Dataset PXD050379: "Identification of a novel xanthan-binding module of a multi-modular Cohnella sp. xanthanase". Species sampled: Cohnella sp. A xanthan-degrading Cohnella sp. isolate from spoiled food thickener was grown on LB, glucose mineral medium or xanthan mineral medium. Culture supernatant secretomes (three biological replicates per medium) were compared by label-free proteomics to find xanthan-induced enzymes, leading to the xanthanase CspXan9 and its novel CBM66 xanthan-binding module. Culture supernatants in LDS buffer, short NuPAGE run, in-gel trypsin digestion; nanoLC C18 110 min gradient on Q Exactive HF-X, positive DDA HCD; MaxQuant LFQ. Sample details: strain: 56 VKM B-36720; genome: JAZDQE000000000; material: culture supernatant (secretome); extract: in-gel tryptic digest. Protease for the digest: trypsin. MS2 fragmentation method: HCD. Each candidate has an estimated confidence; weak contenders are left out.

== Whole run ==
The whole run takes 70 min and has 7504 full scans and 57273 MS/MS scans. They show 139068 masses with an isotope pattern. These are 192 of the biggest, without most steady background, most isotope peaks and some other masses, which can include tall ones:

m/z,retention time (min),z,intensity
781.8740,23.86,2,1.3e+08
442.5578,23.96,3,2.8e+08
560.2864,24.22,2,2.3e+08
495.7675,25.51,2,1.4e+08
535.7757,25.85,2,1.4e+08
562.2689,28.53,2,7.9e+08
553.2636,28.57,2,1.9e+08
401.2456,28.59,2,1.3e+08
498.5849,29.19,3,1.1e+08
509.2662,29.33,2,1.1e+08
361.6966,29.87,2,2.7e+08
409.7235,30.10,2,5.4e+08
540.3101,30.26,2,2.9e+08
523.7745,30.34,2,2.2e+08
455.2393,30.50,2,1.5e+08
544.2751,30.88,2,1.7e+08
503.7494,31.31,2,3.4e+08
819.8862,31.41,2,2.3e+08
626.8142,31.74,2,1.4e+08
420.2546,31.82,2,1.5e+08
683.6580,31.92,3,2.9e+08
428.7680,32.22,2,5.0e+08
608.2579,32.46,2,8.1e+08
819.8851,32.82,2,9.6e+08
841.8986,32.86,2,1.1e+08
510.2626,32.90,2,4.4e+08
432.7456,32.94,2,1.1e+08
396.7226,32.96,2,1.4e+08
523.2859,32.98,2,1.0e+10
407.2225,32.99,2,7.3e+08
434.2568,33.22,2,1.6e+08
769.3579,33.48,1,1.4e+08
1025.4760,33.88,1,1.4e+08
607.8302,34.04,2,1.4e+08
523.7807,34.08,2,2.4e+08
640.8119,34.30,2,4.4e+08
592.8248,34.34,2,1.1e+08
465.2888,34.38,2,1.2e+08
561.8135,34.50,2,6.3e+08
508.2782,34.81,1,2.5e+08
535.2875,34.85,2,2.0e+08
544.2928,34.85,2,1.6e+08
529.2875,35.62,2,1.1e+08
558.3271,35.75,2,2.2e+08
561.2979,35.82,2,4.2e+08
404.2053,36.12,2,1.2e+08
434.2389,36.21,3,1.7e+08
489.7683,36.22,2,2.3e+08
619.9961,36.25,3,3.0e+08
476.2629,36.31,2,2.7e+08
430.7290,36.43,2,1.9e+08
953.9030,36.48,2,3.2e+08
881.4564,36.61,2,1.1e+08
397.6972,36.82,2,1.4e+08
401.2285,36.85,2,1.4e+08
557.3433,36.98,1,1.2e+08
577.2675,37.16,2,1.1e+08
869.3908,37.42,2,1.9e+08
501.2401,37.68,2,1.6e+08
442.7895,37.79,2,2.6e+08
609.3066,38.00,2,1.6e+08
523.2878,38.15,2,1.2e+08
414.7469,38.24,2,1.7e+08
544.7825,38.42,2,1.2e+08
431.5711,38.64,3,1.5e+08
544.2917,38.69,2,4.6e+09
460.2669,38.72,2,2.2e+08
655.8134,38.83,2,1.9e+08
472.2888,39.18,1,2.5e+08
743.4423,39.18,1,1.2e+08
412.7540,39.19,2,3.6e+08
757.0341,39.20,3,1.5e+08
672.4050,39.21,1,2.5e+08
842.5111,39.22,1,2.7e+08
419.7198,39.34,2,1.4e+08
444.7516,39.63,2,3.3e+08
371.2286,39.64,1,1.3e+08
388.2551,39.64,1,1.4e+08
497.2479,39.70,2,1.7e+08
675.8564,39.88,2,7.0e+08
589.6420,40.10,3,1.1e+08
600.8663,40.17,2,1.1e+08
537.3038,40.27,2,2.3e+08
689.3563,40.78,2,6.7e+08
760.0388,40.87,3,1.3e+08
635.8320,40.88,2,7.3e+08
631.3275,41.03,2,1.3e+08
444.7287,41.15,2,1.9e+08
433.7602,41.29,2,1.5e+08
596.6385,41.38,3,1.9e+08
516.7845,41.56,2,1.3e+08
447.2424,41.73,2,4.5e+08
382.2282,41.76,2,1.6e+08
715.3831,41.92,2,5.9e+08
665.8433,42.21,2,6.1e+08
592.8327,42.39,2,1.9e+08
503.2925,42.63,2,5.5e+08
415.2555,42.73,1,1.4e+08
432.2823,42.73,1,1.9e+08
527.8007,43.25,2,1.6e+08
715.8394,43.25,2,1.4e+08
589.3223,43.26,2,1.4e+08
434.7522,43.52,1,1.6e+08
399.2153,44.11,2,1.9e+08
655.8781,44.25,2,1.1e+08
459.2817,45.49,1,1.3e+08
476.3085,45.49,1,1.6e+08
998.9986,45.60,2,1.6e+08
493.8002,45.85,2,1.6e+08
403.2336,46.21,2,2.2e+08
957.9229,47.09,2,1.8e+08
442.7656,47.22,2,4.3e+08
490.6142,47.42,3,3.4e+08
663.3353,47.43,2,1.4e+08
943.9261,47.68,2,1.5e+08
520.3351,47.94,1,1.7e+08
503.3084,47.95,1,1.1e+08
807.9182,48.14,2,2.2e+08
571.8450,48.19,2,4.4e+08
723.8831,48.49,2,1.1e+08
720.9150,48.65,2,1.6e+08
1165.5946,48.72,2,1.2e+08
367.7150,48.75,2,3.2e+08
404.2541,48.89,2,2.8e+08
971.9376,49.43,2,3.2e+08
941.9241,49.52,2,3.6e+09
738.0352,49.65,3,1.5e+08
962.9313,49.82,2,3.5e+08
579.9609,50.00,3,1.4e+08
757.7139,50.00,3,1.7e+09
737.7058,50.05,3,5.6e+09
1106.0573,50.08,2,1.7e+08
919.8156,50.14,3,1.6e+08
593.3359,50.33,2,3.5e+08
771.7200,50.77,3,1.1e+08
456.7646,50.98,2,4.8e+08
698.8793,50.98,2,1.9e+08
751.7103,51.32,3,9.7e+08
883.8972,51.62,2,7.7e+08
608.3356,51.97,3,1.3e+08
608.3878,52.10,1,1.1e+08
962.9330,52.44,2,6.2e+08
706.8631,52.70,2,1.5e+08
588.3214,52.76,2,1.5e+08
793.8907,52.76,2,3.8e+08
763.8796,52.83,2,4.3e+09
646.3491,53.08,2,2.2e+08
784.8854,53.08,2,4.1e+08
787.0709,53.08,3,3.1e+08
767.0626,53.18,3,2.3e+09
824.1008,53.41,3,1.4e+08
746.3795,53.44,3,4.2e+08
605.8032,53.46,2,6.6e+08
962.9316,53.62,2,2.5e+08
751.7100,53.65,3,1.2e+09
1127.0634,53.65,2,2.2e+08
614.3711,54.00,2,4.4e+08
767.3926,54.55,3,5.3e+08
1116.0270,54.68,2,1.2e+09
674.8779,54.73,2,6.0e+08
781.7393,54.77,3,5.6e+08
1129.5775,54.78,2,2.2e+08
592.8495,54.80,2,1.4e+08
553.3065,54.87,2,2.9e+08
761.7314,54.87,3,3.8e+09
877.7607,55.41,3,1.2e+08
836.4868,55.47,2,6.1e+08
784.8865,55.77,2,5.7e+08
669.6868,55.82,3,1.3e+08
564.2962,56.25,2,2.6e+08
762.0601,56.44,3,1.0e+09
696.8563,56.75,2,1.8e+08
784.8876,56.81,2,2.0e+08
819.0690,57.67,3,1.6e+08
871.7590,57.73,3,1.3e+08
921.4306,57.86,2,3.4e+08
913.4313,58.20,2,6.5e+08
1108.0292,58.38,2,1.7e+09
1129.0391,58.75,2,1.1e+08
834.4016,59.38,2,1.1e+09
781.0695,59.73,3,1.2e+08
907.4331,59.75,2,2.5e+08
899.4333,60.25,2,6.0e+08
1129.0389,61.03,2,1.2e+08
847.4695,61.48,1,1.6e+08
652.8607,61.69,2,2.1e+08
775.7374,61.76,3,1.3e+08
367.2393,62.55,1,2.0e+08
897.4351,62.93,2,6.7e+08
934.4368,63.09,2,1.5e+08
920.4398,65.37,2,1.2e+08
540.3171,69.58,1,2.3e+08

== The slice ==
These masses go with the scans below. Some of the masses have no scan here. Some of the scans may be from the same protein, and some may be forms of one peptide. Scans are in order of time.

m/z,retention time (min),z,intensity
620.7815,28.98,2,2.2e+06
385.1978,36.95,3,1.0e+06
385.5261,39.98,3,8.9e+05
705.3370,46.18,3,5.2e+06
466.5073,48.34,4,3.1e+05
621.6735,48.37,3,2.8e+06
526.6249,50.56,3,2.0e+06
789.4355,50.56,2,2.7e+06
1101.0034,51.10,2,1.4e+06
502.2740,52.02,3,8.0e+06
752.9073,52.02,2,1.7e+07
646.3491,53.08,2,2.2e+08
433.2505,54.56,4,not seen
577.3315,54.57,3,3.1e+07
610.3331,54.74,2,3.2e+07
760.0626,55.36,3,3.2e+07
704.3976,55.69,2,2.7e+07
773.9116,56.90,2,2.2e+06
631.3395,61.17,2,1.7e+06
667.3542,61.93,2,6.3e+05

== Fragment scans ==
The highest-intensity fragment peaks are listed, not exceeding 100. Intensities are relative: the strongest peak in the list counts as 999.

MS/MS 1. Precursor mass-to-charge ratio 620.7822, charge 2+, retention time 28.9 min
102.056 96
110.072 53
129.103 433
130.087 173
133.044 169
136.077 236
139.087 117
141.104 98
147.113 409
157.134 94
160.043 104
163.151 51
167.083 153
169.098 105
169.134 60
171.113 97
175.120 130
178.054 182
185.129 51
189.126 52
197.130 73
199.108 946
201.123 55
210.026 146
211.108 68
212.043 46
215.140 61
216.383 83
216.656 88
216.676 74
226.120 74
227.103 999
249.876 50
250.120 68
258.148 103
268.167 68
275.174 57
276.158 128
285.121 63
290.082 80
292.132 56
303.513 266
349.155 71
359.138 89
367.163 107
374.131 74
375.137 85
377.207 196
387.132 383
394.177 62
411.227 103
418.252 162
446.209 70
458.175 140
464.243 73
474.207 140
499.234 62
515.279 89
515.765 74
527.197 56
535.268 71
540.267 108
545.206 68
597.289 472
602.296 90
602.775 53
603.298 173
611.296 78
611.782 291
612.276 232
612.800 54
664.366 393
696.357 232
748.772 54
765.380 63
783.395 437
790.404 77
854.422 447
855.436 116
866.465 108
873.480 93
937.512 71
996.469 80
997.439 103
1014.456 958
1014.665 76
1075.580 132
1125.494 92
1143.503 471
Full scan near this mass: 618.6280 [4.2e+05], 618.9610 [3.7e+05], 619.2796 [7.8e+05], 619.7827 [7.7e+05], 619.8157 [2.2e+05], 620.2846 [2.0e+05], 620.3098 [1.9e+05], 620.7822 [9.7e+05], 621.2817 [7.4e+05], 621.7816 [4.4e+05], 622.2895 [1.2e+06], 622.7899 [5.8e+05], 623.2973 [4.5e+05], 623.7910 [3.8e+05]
Ions assigned:
102.06  Imm-E
129.10  y1-H2O
130.09  y1-NH3
133.04  Imm-C(cam)
136.08  Imm-Y
147.11  y1
199.11  a2
227.10  b2
258.15  y2-H2O
276.16  y2
290.08  internal-EC[Carbamidomethyl]
359.14  a3
377.21  y3
387.13  b3
458.18  b4
527.20  b5-H2O
540.27  y4
545.21  b5
597.29  y5
611.78  prec-H2O^2+
612.28  prec-NH3^2+
696.36  y6
765.38  y7-H2O
783.40  y7
854.42  y8
997.44  y9-NH3
1014.46  y9
1125.49  y10-H2O
1143.50  y10
First choice: PEC[Carbamidomethyl]ASVGYTEK
Match confidence: firm
Protein: Dihydrolipoyl dehydrogenase (lpdA, A0ABT6TFS5, Cohnella hashimotonis)

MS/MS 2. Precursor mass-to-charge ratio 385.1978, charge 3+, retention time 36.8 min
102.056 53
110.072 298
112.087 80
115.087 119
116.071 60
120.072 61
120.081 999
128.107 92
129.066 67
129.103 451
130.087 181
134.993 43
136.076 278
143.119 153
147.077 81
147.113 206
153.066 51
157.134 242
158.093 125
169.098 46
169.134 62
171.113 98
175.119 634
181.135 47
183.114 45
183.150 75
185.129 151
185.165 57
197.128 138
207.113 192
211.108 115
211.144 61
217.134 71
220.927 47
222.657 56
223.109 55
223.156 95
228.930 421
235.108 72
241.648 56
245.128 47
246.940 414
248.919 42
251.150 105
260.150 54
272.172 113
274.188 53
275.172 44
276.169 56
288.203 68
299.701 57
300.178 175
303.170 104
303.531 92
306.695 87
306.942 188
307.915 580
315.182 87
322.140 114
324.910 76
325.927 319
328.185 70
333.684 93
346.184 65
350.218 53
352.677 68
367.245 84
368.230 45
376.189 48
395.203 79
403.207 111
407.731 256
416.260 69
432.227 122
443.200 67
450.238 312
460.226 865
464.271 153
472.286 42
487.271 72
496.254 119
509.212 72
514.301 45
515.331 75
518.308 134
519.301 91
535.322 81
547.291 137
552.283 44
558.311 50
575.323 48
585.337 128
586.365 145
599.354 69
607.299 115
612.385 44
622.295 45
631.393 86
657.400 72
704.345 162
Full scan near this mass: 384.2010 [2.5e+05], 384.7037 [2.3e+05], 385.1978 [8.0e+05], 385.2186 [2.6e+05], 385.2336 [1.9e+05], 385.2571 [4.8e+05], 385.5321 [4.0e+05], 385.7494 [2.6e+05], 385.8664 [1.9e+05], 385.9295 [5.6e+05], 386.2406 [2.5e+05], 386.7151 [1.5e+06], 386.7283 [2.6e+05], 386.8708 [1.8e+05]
Ions assigned:
112.09  Imm-R-NH3
120.08  Imm-F
147.08  a2
158.09  y1-NH3
175.12  y1
275.17  a3
303.17  b3
346.18  y3
352.68  y7^2+
376.19  b7^2+
403.21  y4
432.23  b4-H2O
443.20  y5-NH3
450.24  b4
460.23  y5
547.29  b5
607.30  y6
704.35  y7
First choice: SSKFPFGGNGR
Match confidence: firm
Protein: Dihydrolipoyl dehydrogenase (lpdA, A0ABT6TFS5, Cohnella hashimotonis)

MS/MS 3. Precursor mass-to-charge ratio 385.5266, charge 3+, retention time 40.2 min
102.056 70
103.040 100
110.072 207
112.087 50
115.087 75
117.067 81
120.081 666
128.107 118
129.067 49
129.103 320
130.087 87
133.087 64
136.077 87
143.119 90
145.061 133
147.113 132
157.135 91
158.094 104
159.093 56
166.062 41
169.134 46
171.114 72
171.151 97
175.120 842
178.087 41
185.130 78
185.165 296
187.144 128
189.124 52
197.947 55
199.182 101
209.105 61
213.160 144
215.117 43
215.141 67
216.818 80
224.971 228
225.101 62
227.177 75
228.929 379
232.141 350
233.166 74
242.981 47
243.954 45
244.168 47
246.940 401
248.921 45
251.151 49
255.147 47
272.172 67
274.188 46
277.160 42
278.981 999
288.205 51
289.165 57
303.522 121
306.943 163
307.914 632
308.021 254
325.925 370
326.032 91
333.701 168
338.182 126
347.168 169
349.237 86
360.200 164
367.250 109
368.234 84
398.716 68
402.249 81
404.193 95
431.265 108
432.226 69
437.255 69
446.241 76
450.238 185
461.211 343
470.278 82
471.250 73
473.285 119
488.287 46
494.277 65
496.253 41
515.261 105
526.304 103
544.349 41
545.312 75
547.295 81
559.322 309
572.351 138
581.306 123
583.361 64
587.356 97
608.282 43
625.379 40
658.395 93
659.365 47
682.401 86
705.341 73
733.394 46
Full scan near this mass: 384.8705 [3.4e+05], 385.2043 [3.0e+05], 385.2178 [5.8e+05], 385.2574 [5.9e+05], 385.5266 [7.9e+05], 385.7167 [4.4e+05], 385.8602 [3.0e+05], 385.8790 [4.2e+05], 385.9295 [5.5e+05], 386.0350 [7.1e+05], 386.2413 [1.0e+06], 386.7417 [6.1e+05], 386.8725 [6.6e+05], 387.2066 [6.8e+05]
Compared with scan 2, this peptide measures about 0.99 Da heavier. The peaks in common include that scan's b4, b5 and y1. Moved by the same mass: scan 2's y3 to 347.17, y4 to 404.19, y5 to 461.21, y6 to 608.28, y7 to 705.34.
Ions assigned:
112.09  Imm-R-NH3
120.08  Imm-F
158.09  y1-NH3
175.12  y1
215.12  y2-NH3
232.14  y2
347.17  y3
404.19  y4
432.23  b4-H2O
450.24  b4
461.21  y5
547.30  b5
608.28  y6
705.34  y7
First choice: SSKFPFGGN[Deamidated]GR
Match confidence: firm
Protein: Dihydrolipoyl dehydrogenase (lpdA, A0ABT6TFS5, Cohnella hashimotonis)

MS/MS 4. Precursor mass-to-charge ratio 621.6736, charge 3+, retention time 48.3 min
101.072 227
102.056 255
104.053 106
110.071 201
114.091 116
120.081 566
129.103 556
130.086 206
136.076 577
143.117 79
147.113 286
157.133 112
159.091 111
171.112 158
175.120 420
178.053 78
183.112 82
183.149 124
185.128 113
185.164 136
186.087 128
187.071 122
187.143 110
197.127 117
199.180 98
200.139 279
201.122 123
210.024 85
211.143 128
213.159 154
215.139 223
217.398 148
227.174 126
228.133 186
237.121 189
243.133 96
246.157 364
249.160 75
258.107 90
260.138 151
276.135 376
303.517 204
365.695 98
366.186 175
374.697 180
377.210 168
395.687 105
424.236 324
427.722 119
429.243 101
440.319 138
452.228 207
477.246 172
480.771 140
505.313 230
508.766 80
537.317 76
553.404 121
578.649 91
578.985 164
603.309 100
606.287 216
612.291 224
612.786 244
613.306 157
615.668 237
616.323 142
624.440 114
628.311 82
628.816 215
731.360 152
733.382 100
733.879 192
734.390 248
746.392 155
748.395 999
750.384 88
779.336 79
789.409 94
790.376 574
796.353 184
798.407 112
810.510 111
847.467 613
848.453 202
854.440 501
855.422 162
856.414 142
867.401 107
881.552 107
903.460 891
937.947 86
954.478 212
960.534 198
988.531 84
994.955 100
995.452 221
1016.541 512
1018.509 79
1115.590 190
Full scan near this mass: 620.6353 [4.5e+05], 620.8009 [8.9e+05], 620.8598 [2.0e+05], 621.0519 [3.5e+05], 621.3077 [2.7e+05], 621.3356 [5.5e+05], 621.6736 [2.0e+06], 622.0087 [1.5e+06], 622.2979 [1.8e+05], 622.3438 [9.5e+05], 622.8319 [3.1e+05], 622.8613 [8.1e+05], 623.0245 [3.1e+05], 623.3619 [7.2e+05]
Ions assigned:
101.07  Imm-Q
102.06  a1
120.08  Imm-F
175.12  y1
365.70  y6-H2O^2+
366.19  y6-NH3^2+
374.70  y6^2+
377.21  y3
395.69  b6^2+
424.24  y7^2+
452.23  b7^2+
480.77  y8^2+
505.31  y4
508.77  b8^2+
537.32  y9^2+
578.65  y14^3+
578.99  y14^3+ isotope
603.31  y5-NH3
615.67  prec-H2O^3+
731.36  y6-NH3
748.40  y6
790.38  b6
847.47  y7
903.46  b7
960.53  y8
1016.54  b8
1115.59  b9
First choice: EREVFELLVQDKTTR
Match confidence: firm
Protein: LuxR family transcriptional regulator of spore coat protein (DFP98_115180, A0A3D9JNH4, Cohnella phaseoli)

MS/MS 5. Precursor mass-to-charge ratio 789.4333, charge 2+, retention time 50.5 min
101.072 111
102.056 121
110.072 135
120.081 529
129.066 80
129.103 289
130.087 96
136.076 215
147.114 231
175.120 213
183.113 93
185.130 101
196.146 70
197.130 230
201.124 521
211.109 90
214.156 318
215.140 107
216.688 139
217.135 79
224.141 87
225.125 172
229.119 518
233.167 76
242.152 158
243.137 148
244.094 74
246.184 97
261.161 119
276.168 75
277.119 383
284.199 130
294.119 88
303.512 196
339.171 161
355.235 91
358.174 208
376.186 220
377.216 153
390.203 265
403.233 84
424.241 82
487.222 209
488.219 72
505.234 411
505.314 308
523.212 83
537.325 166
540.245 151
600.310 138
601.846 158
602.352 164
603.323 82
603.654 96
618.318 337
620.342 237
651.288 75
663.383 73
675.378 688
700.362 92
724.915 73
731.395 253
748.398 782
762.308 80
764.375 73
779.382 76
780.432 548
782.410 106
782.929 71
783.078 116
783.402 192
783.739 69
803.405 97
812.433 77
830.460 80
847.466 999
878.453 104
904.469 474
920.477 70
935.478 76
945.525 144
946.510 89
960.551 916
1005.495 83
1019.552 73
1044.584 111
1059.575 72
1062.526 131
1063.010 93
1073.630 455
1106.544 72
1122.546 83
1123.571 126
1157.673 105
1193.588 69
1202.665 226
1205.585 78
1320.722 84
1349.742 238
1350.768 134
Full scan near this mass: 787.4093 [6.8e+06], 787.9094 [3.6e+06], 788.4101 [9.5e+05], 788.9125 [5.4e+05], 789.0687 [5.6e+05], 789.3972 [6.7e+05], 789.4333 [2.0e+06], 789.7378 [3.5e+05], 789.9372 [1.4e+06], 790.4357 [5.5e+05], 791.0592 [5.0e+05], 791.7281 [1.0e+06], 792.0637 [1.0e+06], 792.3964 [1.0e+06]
Relative to scan 4, the neutral mass is about 285.15 Da lighter. Shared peaks include scan 4's y1, y3, y4, y6, y7, y7^2+, y8 and y9^2+. Shifted by that mass: scan 4's b6 to 505.23 (b4 here), b7 to 618.32 (b5 here), b8 to 731.40 (b6 here), b9 to 830.46 (b7 here).
Ions assigned:
101.07  Imm-Q
102.06  a1
120.08  Imm-F
175.12  y1
201.12  a2
211.11  b2-H2O
215.14  internal-EL-CO
225.13  internal-EL-H2O
229.12  b2
243.14  internal-EL
244.09  internal-QD
276.17  y2
277.12  internal-FE
358.17  b3-H2O
376.19  b3
377.22  y3
390.20  internal-FEL
424.24  y7^2+
487.22  b4-H2O
505.23  b4
505.31  y4
537.33  y9^2+
600.31  b5-H2O
601.85  y10^2+
602.35  y10^2+ isotope
618.32  b5
620.34  y5
675.38  y11^2+
724.92  y12^2+
731.40  b6
748.40  y6
780.43  prec-H2O^2+
830.46  b7
847.47  y7
960.55  y8
1073.63  y9
1202.67  y10
1349.74  y11
First choice: EVFELLVQDKTTR
Match confidence: firm
Protein: LuxR family transcriptional regulator of spore coat protein (DFP98_115180, A0A3D9JNH4, Cohnella phaseoli)

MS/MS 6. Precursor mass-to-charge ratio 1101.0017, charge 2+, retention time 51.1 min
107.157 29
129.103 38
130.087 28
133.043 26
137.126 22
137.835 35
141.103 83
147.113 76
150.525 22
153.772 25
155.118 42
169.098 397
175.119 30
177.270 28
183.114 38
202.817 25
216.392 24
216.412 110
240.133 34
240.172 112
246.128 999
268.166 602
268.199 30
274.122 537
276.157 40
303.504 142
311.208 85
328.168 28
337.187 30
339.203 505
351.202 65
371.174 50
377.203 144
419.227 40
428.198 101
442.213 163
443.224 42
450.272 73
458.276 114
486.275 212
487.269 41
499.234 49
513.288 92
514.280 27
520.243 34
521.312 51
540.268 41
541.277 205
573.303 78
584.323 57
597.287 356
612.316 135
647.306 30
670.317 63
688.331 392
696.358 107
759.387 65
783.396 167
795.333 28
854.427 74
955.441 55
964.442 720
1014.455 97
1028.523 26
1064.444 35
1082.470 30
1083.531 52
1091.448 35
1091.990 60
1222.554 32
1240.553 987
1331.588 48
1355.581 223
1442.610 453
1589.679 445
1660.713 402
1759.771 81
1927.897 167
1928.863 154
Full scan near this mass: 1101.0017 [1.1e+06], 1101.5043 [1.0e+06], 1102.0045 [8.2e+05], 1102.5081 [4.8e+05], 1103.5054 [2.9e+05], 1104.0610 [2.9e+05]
Compared with scan 1, this peptide measures about 960.44 Da heavier. The peaks in common include scan 1's y2, y3, y4, y5, y6, y7, y8 and y9.
Ions assigned:
129.10  y1-H2O
130.09  y1-NH3
133.04  a1
141.10  internal-PA-CO
147.11  y1
169.10  internal-PA
246.13  a2
268.17  internal-PAV
274.12  b2
276.16  y2
339.20  internal-PAVA
371.17  b3
377.20  y3
442.21  b4
486.28  internal-PAVAF
513.29  a5
540.27  y4
541.28  b5
573.30  internal-PAVAFS
584.32  a6
597.29  y5
612.32  b6
696.36  y6
759.39  b7
783.40  y7
854.43  y8
955.44  y18-H2O^2+
964.44  y18^2+
1014.46  y9
1091.99  prec-H2O^2+
1222.55  y11-H2O
1240.55  y11
1355.58  y12
1442.61  y13
1589.68  y14
1660.71  y15
1759.77  y16
1927.90  y18
First choice: C[Carbamidomethyl]IPAVAFSDPEC[Carbamidomethyl]ASVGYTEK
Match confidence: firm
Protein: Dihydrolipoyl dehydrogenase (lpdA, A0ABT6TFS5, Cohnella hashimotonis)

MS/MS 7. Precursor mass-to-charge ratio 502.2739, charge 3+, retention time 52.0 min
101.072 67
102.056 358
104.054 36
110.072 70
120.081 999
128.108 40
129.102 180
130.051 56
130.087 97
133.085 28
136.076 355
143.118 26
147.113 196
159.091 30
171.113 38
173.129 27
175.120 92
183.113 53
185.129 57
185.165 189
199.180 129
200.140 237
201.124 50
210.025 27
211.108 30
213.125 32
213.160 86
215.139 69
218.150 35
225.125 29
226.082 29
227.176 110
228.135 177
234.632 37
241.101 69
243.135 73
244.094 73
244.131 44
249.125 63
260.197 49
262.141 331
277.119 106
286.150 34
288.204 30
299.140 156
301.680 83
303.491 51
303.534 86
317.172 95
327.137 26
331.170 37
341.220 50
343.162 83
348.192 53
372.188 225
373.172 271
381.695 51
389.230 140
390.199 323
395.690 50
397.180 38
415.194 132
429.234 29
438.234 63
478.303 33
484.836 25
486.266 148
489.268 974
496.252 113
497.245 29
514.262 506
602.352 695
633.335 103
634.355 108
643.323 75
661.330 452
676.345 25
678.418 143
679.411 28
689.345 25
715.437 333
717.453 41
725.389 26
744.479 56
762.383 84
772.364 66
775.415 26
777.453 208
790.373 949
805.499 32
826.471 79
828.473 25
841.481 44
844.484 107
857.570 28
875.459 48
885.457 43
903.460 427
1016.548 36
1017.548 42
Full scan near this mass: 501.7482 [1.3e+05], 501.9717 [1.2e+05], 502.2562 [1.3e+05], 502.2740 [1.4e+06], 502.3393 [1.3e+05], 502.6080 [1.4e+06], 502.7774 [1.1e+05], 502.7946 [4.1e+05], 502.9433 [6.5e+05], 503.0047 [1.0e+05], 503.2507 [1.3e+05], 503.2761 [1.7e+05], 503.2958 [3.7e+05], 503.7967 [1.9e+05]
Relative to scan 4, the neutral mass is about 358.20 Da lighter. Recurring here: that scan's b6, b6^2+, b7 and b8. Shifted by that mass, divided by the ion's charge: scan 4's y4 to 147.11 (y1 here), y6 to 390.20 (y3 here), y7 to 489.27 (y4 here), y8^2+ to 301.68 (y5^2+ here).
Ions assigned:
101.07  Imm-Q
102.06  a1
120.08  Imm-F
129.10  y1-H2O
130.09  y1-NH3
147.11  y1
185.17  internal-LV-CO
199.18  internal-LL-CO
200.14  internal-VQ-CO
213.16  internal-LV
215.14  internal-EL-CO
225.13  internal-EL-H2O
227.18  internal-LL
228.14  internal-VQ
243.14  internal-EL
244.09  internal-QD
244.13  y2-H2O
249.13  b4-NH3^2+
262.14  y2
277.12  internal-FE
286.15  b2
301.68  y5^2+
331.17  b5^2+
341.22  internal-LVQ
343.16  internal-VQD
372.19  y3-H2O
373.17  y3-NH3
390.20  y3
395.69  b6^2+
397.18  b3-H2O
415.19  b3
486.27  a4
489.27  y4
496.25  b4-H2O
514.26  b4
602.35  y5
633.34  a5
643.32  b5-H2O
661.33  b5
715.44  y6
762.38  a6
772.36  b6-H2O
790.37  b6
826.47  y7-H2O
844.48  y7
875.46  a7
885.46  b7-H2O
903.46  b7
1016.55  b8
1017.55  b8 isotope
First choice: EREVFELLVQDK
Match confidence: firm
Protein: LuxR family transcriptional regulator of spore coat protein (DFP98_115180, A0A3D9JNH4, Cohnella phaseoli)

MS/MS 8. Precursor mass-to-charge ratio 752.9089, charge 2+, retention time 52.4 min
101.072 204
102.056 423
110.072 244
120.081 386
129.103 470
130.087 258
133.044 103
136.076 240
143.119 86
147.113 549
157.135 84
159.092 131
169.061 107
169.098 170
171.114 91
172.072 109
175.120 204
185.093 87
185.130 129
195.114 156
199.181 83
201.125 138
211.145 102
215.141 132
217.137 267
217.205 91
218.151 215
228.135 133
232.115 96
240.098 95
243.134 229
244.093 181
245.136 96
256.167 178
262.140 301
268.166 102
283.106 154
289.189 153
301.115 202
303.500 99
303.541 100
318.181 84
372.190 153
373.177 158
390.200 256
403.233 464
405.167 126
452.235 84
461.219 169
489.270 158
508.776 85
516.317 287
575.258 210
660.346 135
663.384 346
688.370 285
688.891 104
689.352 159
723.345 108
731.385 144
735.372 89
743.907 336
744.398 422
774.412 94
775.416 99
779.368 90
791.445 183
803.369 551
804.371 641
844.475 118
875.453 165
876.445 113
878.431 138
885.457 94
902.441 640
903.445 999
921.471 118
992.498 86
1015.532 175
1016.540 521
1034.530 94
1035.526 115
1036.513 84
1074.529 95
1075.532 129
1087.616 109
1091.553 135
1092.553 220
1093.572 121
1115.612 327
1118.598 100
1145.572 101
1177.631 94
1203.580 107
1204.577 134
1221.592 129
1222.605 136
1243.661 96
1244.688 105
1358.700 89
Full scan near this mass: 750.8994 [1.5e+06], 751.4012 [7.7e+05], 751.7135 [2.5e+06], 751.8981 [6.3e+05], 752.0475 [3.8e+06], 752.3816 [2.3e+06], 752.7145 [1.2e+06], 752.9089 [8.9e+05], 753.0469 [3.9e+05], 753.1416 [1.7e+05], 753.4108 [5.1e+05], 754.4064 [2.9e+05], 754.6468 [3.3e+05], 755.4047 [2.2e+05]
The same neutral mass as scan 7, in a different charge state and at about the same time. Shared peaks include scan 7's b7, b8, y1, y2, y3, y4 and y7.
Ions assigned:
101.07  Imm-Q
102.06  a1
120.08  Imm-F
129.10  y1-H2O
130.09  y1-NH3
147.11  y1
262.14  y2
372.19  y3-H2O
373.18  y3-NH3
390.20  y3
452.24  b7^2+
489.27  y4
508.78  b8^2+
688.37  y11^2+
743.91  prec-H2O^2+
744.40  prec-NH3^2+
844.48  y7
885.46  b7-H2O
903.45  b7
1016.54  b8
1087.62  a9
1115.61  b9
1243.66  b10
1358.70  b11
First choice: EREVFELLVQDK
Match confidence: good
Protein: LuxR family transcriptional regulator of spore coat protein (DFP98_115180, A0A3D9JNH4, Cohnella phaseoli)

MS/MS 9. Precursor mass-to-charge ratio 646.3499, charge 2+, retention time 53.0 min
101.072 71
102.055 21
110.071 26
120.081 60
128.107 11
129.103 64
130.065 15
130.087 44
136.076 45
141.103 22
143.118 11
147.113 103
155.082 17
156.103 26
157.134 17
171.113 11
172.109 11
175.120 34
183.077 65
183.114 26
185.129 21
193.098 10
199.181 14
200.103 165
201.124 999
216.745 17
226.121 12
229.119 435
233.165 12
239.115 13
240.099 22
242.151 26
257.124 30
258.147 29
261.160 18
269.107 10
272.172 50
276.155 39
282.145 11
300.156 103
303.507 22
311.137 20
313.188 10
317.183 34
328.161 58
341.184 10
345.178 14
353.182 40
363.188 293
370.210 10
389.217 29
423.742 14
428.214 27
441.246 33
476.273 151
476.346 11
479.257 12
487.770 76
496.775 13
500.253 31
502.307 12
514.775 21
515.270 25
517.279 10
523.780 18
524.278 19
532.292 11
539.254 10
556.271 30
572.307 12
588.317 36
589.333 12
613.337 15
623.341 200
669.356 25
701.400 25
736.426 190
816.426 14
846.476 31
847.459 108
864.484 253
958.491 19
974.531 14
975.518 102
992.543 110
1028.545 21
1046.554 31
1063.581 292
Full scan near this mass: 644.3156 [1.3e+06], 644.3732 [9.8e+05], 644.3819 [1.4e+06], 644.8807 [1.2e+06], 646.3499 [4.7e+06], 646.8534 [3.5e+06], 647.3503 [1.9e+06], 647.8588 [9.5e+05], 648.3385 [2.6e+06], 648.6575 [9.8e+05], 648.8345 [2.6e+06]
Ions assigned:
101.07  Imm-Q
102.06  Imm-E
120.08  Imm-F
129.10  y1-H2O
130.09  y1-NH3
147.11  y1
157.13  internal-IA-CO
172.11  internal-AQ-CO
185.13  internal-IA
200.10  internal-AQ
201.12  a2
229.12  b2
233.17  internal-LF-CO
242.15  internal-QL
257.12  internal-QQ
258.15  y2-H2O
261.16  internal-LF
276.16  y2
282.15  b3-H2O
300.16  b3
313.19  internal-IAQ
328.16  internal-AQQ
345.18  y3-H2O
363.19  y3
370.21  internal-QQL
389.22  internal-QLF
423.74  y7-H2O^2+
428.21  b4
441.25  internal-IAQQ
476.27  y4
487.77  y8-H2O^2+
496.78  y8^2+
502.31  internal-QLFI
517.28  internal-QQLF
523.78  y9-NH3^2+
524.28  y9-NH3^2+ isotope
532.29  y9^2+
556.27  b5
623.34  y5
669.36  b6
736.43  y6
816.43  b7
846.48  y7-H2O
847.46  y7-NH3
864.48  y7
974.53  y8-H2O
975.52  y8-NH3
992.54  y8
1046.55  y9-NH3
1063.58  y9
First choice: DIAQQLFISEK
Match confidence: firm
Protein: LuxR family transcriptional regulator of spore coat protein (DFP98_115180, A0A3D9JNH4, Cohnella phaseoli)

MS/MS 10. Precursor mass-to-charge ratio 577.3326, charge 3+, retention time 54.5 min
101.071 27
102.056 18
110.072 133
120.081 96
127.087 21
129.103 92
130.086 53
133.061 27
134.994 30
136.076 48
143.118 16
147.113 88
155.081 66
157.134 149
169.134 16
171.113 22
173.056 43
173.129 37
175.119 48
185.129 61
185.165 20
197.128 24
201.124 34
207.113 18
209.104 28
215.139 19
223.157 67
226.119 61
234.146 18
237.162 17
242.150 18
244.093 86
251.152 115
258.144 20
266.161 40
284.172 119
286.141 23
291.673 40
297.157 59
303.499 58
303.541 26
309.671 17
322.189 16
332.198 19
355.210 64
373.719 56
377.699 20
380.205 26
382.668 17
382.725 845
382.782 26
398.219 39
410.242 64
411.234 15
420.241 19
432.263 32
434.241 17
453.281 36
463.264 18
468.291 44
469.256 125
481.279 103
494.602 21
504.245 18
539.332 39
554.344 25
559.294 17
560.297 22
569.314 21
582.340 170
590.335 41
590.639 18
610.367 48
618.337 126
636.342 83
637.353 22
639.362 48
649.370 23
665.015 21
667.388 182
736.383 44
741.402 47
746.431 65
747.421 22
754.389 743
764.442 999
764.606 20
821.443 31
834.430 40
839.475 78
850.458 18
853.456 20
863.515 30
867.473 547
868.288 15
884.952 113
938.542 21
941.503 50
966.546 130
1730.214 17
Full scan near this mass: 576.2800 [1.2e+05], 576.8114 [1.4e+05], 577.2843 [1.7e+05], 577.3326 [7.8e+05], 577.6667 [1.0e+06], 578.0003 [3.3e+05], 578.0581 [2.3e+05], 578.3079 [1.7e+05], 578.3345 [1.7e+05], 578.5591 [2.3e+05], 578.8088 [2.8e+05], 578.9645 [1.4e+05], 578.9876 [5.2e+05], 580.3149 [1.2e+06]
Ions assigned:
110.07  Imm-H
120.08  Imm-F
127.09  internal-PG-CO
129.10  y1-H2O
130.09  y1-NH3
143.12  internal-IG-CO
147.11  y1
155.08  internal-PG
157.13  internal-AI-CO
169.13  internal-VP-CO
171.11  internal-IG
173.06  internal-GD
185.13  internal-AI
197.13  internal-VP
209.10  internal-AH
223.16  a2
226.12  internal-PGA
242.15  internal-AIG
251.15  b2
266.16  y2-H2O
284.17  y2
286.14  internal-IGD
291.67  b5^2+
297.16  internal-PGAA
322.19  internal-LAH
332.20  internal-IFA
355.21  y3
377.70  b7^2+
380.21  b3-H2O
382.73  y8^2+
398.22  b3
410.24  internal-PGAAL
432.26  y9^2+
434.24  b8^2+
468.29  y4
469.26  b4
481.28  internal-PGAALA
539.33  y5
554.34  a5
582.34  b5
610.37  y6
639.36  b6
667.39  y7
736.38  b7-H2O
747.42  y8-NH3
754.39  b7
764.44  y8
839.48  a8
863.52  y9
867.47  b8
938.54  a9
966.55  b9
First choice: HIFAIGDIVPGAALAHK
Match confidence: firm
Protein: Dihydrolipoyl dehydrogenase (lpdA, A0ABT6TFS5, Cohnella hashimotonis)

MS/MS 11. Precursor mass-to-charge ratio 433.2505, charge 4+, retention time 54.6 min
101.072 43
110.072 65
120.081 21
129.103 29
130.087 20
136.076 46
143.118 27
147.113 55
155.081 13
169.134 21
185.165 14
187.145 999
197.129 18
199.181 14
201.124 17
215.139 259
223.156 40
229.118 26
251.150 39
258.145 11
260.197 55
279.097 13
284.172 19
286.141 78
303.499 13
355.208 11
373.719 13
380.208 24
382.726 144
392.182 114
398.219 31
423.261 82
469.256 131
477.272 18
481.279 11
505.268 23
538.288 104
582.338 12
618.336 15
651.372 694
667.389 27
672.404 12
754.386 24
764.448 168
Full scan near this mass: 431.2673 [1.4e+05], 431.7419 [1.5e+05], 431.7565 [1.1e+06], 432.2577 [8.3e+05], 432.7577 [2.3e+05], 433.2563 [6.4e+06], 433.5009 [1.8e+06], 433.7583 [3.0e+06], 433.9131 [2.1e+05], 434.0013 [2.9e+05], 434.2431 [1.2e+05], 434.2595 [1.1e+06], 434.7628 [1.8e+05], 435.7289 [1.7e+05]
The same neutral mass as scan 10, in a different charge state and at about the same time. Recurring here: that scan's b5, b7, y1, y2, y3, y7, y8 and y8^2+.
Ions assigned:
110.07  Imm-H
120.08  Imm-F
129.10  y1-H2O
130.09  y1-NH3
147.11  y1
223.16  a2
251.15  b2
284.17  y2
286.14  internal-IGD
355.21  y3
380.21  b3-H2O
382.73  y8^2+
398.22  b3
469.26  b4
481.28  internal-PGAALA
582.34  b5
667.39  y7
754.39  b7
764.45  y8
First choice: HIFAIGDIVPGAALAHK
Match confidence: firm
Protein: Dihydrolipoyl dehydrogenase (lpdA, A0ABT6TFS5, Cohnella hashimotonis)

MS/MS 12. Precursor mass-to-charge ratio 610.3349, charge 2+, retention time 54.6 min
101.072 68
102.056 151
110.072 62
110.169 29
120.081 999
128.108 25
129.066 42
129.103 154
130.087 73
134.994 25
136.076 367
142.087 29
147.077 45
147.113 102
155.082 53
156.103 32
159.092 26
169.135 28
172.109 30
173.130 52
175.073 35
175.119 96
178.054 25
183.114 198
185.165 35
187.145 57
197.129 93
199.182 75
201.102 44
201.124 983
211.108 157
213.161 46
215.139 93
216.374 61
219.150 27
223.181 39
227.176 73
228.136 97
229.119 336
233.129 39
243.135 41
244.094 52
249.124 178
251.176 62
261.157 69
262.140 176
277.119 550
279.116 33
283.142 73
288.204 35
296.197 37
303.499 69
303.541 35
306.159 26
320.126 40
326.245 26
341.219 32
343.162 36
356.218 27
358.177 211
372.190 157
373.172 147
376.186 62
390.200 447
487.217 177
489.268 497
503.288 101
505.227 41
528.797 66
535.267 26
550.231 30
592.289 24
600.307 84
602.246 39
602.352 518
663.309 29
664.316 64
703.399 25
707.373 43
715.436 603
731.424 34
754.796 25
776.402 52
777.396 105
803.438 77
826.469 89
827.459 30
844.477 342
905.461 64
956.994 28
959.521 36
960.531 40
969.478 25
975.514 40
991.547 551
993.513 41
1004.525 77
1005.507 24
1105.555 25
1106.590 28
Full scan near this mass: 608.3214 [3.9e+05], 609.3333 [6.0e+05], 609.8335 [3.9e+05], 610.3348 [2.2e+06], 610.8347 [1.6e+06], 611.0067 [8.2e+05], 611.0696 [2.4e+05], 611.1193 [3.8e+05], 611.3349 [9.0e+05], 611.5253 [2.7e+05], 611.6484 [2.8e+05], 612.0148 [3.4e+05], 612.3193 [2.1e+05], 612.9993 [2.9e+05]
Compared with scan 7, the neutral mass is about 285.14 Da lighter. Shared peaks include scan 7's y1, y2, y3, y4, y5, y6 and y7. Moved by the same mass: scan 7's b4 to 229.12 (b2 here), b5 to 376.19 (b3 here), b6 to 505.23 (b4 here).
Ions assigned:
101.07  Imm-Q
102.06  a1
120.08  Imm-F
129.10  y1-H2O
130.09  y1-NH3
147.11  y1
185.17  internal-LV-CO
199.18  internal-LL-CO
201.12  a2
211.11  b2-H2O
213.16  internal-LV
215.14  internal-EL-CO
227.18  internal-LL
228.14  internal-VQ
229.12  b2
243.14  internal-EL
244.09  internal-QD
249.12  internal-FE-CO
262.14  y2
277.12  internal-FE
326.25  internal-LLV
341.22  internal-LVQ
343.16  internal-VQD
356.22  internal-ELL
358.18  b3-H2O
372.19  y3-H2O
373.17  y3-NH3
376.19  b3
390.20  y3
487.22  b4-H2O
489.27  y4
503.29  internal-FELL
505.23  b4
600.31  b5-H2O
602.35  y5
715.44  y6
826.47  y7-H2O
827.46  y7-NH3
844.48  y7
991.55  y8
First choice: EVFELLVQDK
Match confidence: firm
Protein: LuxR family transcriptional regulator of spore coat protein (DFP98_115180, A0A3D9JNH4, Cohnella phaseoli)

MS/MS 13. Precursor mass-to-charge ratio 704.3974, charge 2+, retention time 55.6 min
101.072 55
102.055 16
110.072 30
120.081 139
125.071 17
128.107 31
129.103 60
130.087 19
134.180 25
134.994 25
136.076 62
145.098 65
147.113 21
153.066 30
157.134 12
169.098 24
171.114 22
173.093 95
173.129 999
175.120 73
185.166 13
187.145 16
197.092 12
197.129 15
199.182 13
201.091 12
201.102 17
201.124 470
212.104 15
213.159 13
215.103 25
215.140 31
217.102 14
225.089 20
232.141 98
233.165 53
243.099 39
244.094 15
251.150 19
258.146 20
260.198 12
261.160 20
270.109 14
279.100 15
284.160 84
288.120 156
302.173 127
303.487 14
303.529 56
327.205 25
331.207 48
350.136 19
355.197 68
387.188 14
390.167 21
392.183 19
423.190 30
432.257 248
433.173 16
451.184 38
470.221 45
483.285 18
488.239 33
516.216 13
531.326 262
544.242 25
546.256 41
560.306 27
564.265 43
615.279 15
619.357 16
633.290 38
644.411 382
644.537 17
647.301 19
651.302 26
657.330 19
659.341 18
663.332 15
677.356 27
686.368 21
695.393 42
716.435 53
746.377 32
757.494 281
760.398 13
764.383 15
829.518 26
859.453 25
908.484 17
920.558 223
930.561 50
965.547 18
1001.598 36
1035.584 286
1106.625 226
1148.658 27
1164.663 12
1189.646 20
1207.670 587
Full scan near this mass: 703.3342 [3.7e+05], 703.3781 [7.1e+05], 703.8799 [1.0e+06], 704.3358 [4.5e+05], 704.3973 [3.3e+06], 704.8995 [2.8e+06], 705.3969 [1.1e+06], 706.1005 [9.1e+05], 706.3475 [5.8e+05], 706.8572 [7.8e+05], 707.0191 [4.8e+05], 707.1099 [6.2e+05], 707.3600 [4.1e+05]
Ions assigned:
136.08  Imm-Y
145.10  internal-TA-CO
173.09  internal-TA
173.13  a2
175.12  y1
185.17  internal-LV-CO
201.12  b2
213.16  internal-LV
232.14  y2
258.15  internal-TVG
270.11  internal-TAD-H2O
279.10  internal-DY
284.16  b3-H2O
288.12  internal-TAD
302.17  b3
331.21  y3
350.14  internal-ADY
355.20  b4-H2O
387.19  internal-VTAD
392.18  internal-DYL
432.26  y4
451.18  internal-TADY
470.22  b5-H2O
488.24  b5
531.33  y5
633.29  b6-H2O
644.41  y6
651.30  b6
695.39  prec-H2O^2+
746.38  b7-H2O
757.49  y7
764.38  b7
859.45  b8-H2O
920.56  y8
1035.58  y9
1106.63  y10
1207.67  y11
First choice: TVTADYLLVTVGR
Match confidence: firm
Protein: Dihydrolipoyl dehydrogenase (lpdA, A0ABT6TFS5, Cohnella hashimotonis)

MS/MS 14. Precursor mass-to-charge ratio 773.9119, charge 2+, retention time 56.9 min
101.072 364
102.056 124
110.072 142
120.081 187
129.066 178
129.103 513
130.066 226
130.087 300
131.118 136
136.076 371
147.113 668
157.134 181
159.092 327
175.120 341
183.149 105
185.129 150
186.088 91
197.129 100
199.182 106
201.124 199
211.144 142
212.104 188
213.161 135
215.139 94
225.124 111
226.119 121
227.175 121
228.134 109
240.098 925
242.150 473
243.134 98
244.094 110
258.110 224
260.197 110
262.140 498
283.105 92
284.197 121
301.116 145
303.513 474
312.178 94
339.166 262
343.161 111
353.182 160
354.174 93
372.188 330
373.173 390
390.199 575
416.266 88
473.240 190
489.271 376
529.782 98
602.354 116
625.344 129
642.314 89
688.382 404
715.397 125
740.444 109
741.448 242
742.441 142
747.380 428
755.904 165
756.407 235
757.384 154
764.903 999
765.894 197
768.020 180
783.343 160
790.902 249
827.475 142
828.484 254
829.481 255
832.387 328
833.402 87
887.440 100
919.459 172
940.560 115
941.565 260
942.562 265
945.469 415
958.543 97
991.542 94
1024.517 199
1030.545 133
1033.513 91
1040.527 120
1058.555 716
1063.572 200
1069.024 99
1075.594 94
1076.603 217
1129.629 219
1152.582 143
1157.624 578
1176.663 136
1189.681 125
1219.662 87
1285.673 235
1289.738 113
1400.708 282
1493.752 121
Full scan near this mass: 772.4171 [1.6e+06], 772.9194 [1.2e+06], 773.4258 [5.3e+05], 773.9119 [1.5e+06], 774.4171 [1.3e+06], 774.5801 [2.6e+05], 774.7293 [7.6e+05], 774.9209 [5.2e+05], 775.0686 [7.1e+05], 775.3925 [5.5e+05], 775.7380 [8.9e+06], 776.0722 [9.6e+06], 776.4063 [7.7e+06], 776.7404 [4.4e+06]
Ions assigned: no assignments
First choice: unassigned

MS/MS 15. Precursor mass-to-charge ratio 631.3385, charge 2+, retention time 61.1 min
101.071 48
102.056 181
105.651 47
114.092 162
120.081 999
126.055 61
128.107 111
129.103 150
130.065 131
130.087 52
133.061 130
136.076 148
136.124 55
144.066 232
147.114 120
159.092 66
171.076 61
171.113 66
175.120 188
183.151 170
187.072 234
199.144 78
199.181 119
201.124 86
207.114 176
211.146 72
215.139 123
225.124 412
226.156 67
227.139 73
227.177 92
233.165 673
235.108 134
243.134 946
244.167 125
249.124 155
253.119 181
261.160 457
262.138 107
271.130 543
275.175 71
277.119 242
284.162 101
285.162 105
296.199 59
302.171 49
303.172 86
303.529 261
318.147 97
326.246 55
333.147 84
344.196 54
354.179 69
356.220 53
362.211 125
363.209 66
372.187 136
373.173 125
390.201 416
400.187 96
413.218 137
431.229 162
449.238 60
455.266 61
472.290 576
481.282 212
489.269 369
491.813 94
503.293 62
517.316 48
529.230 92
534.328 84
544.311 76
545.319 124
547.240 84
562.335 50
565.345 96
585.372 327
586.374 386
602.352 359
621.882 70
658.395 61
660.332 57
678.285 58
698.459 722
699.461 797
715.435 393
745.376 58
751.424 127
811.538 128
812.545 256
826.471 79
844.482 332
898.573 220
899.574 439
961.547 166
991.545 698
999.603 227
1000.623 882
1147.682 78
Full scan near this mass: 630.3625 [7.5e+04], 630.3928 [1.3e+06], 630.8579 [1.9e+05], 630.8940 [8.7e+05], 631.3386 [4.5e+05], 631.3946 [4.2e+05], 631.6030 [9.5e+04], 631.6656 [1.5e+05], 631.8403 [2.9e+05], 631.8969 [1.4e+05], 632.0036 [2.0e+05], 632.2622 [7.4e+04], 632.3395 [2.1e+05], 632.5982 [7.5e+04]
Compared with scan 12, this peptide measures about 42.01 Da heavier. Shared peaks include scan 12's y1, y2, y3, y4, y5, y6, y7 and y8. Shifted by that mass: that scan's b2 to 271.13, b4 to 547.24.
Ions assigned:
101.07  Imm-Q
102.06  Imm-E
120.08  Imm-F
129.10  y1-H2O
130.09  y1-NH3
144.07  a1
147.11  y1
243.13  a2
253.12  b2-H2O
262.14  y2
271.13  b2
326.25  internal-LLV
356.22  internal-ELL
372.19  y3-H2O
373.17  y3-NH3
390.20  y3
400.19  b3-H2O
489.27  y4
529.23  b4-H2O
547.24  b4
602.35  y5
660.33  b5
715.44  y6
826.47  y7-H2O
844.48  y7
991.55  y8
First choice: [Acetyl]-EVFELLVQDK
Match confidence: tentative
Protein: LuxR family transcriptional regulator of spore coat protein (DFP98_115180, A0A3D9JNH4, Cohnella phaseoli), if the peptide is right

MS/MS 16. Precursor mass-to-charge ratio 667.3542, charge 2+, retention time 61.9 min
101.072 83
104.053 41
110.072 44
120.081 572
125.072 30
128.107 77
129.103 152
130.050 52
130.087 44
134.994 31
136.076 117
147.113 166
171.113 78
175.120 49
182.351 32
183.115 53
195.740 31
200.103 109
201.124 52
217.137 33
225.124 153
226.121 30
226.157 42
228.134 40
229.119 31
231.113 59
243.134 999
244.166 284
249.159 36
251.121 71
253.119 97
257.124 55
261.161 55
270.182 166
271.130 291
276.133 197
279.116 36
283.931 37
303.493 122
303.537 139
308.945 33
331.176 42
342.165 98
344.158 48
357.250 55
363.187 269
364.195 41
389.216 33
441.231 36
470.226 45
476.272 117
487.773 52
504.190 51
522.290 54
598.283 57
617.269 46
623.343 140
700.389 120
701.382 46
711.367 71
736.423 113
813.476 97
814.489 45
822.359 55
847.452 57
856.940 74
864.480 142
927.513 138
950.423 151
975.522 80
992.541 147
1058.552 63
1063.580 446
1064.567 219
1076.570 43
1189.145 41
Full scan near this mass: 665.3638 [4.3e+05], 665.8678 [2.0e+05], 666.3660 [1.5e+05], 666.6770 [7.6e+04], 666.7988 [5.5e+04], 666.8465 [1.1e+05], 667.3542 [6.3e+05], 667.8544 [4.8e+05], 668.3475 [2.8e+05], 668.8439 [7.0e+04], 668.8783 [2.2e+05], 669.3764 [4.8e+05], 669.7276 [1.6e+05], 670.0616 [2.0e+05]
Compared with scan 9, this peptide measures about 42.01 Da heavier. Shared peaks include that scan's y1, y3, y4, y5, y6, y7, y8 and y9. Moved by the same mass: scan 9's b2 to 271.13, b3 to 342.17, b4 to 470.23, b5 to 598.28, b6 to 711.37.
Ions assigned:
101.07  Imm-Q
120.08  Imm-F
129.10  y1-H2O
130.05  a1
130.09  y1-NH3
147.11  y1
183.12  internal-IS-H2O
200.10  internal-AQ
201.12  internal-IS
243.13  a2
253.12  b2-H2O
257.12  internal-QQ
261.16  internal-LF
271.13  b2
342.17  b3
363.19  y3
389.22  internal-QLF
470.23  b4
476.27  y4
487.77  y8-H2O^2+
598.28  b5
623.34  y5
711.37  b6
736.42  y6
847.45  y7-NH3
864.48  y7
975.52  y8-NH3
992.54  y8
1058.55  b9
1063.58  y9
First choice: [Acetyl]-DIAQQLFISEK
Match confidence: fair
Protein: LuxR family transcriptional regulator of spore coat protein (DFP98_115180, A0A3D9JNH4, Cohnella phaseoli), if the peptide is right

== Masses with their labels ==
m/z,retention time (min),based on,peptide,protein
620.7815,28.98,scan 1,PEC[Carbamidomethyl]ASVGYTEK,lpdA
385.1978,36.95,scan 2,SSKFPFGGNGR,lpdA
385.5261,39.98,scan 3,SSKFPFGGN[Deamidated]GR,lpdA
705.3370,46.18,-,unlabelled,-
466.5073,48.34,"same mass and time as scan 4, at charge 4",EREVFELLVQDKTTR,LuxR family transcriptional regulator of spore coat protein (A0A3D9JNH4)
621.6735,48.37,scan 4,EREVFELLVQDKTTR,LuxR family transcriptional regulator of spore coat protein (A0A3D9JNH4)
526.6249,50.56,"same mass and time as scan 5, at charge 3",EVFELLVQDKTTR,LuxR family transcriptional regulator of spore coat protein (A0A3D9JNH4)
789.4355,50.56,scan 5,EVFELLVQDKTTR,LuxR family transcriptional regulator of spore coat protein (A0A3D9JNH4)
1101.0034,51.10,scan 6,C[Carbamidomethyl]IPAVAFSDPEC[Carbamidomethyl]ASVGYTEK,lpdA
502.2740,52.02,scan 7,EREVFELLVQDK,LuxR family transcriptional regulator of spore coat protein (A0A3D9JNH4)
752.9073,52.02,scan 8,EREVFELLVQDK,LuxR family transcriptional regulator of spore coat protein (A0A3D9JNH4)
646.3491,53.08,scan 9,DIAQQLFISEK,LuxR family transcriptional regulator of spore coat protein (A0A3D9JNH4)
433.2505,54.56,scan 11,HIFAIGDIVPGAALAHK,lpdA
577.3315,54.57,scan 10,HIFAIGDIVPGAALAHK,lpdA
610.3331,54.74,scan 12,EVFELLVQDK,LuxR family transcriptional regulator of spore coat protein (A0A3D9JNH4)
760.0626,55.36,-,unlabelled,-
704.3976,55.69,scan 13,TVTADYLLVTVGR,lpdA
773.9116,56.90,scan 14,unlabelled,-
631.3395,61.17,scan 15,[Acetyl]-EVFELLVQDK (uncertain),"LuxR family transcriptional regulator of spore coat protein (A0A3D9JNH4), if the peptide is right"
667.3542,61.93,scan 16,[Acetyl]-DIAQQLFISEK (uncertain),"LuxR family transcriptional regulator of spore coat protein (A0A3D9JNH4), if the peptide is right"

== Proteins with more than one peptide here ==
- Scans 1, 2, 3, 6, 10, 11 and 13: 5 peptides of Dihydrolipoyl dehydrogenase (lpdA, A0ABT6TFS5, Cohnella hashimotonis). These scans cover residues 262-274, 309-325, 348-367 and 378-388 of its 473 residues.
- Scans 4, 5, 7, 8, 9 and 12: 5 peptides of LuxR family transcriptional regulator of spore coat protein (DFP98_115180, A0A3D9JNH4, Cohnella phaseoli). These scans cover residues 16-41 of its 74 residues. Scans 15 and 16 may belong here too.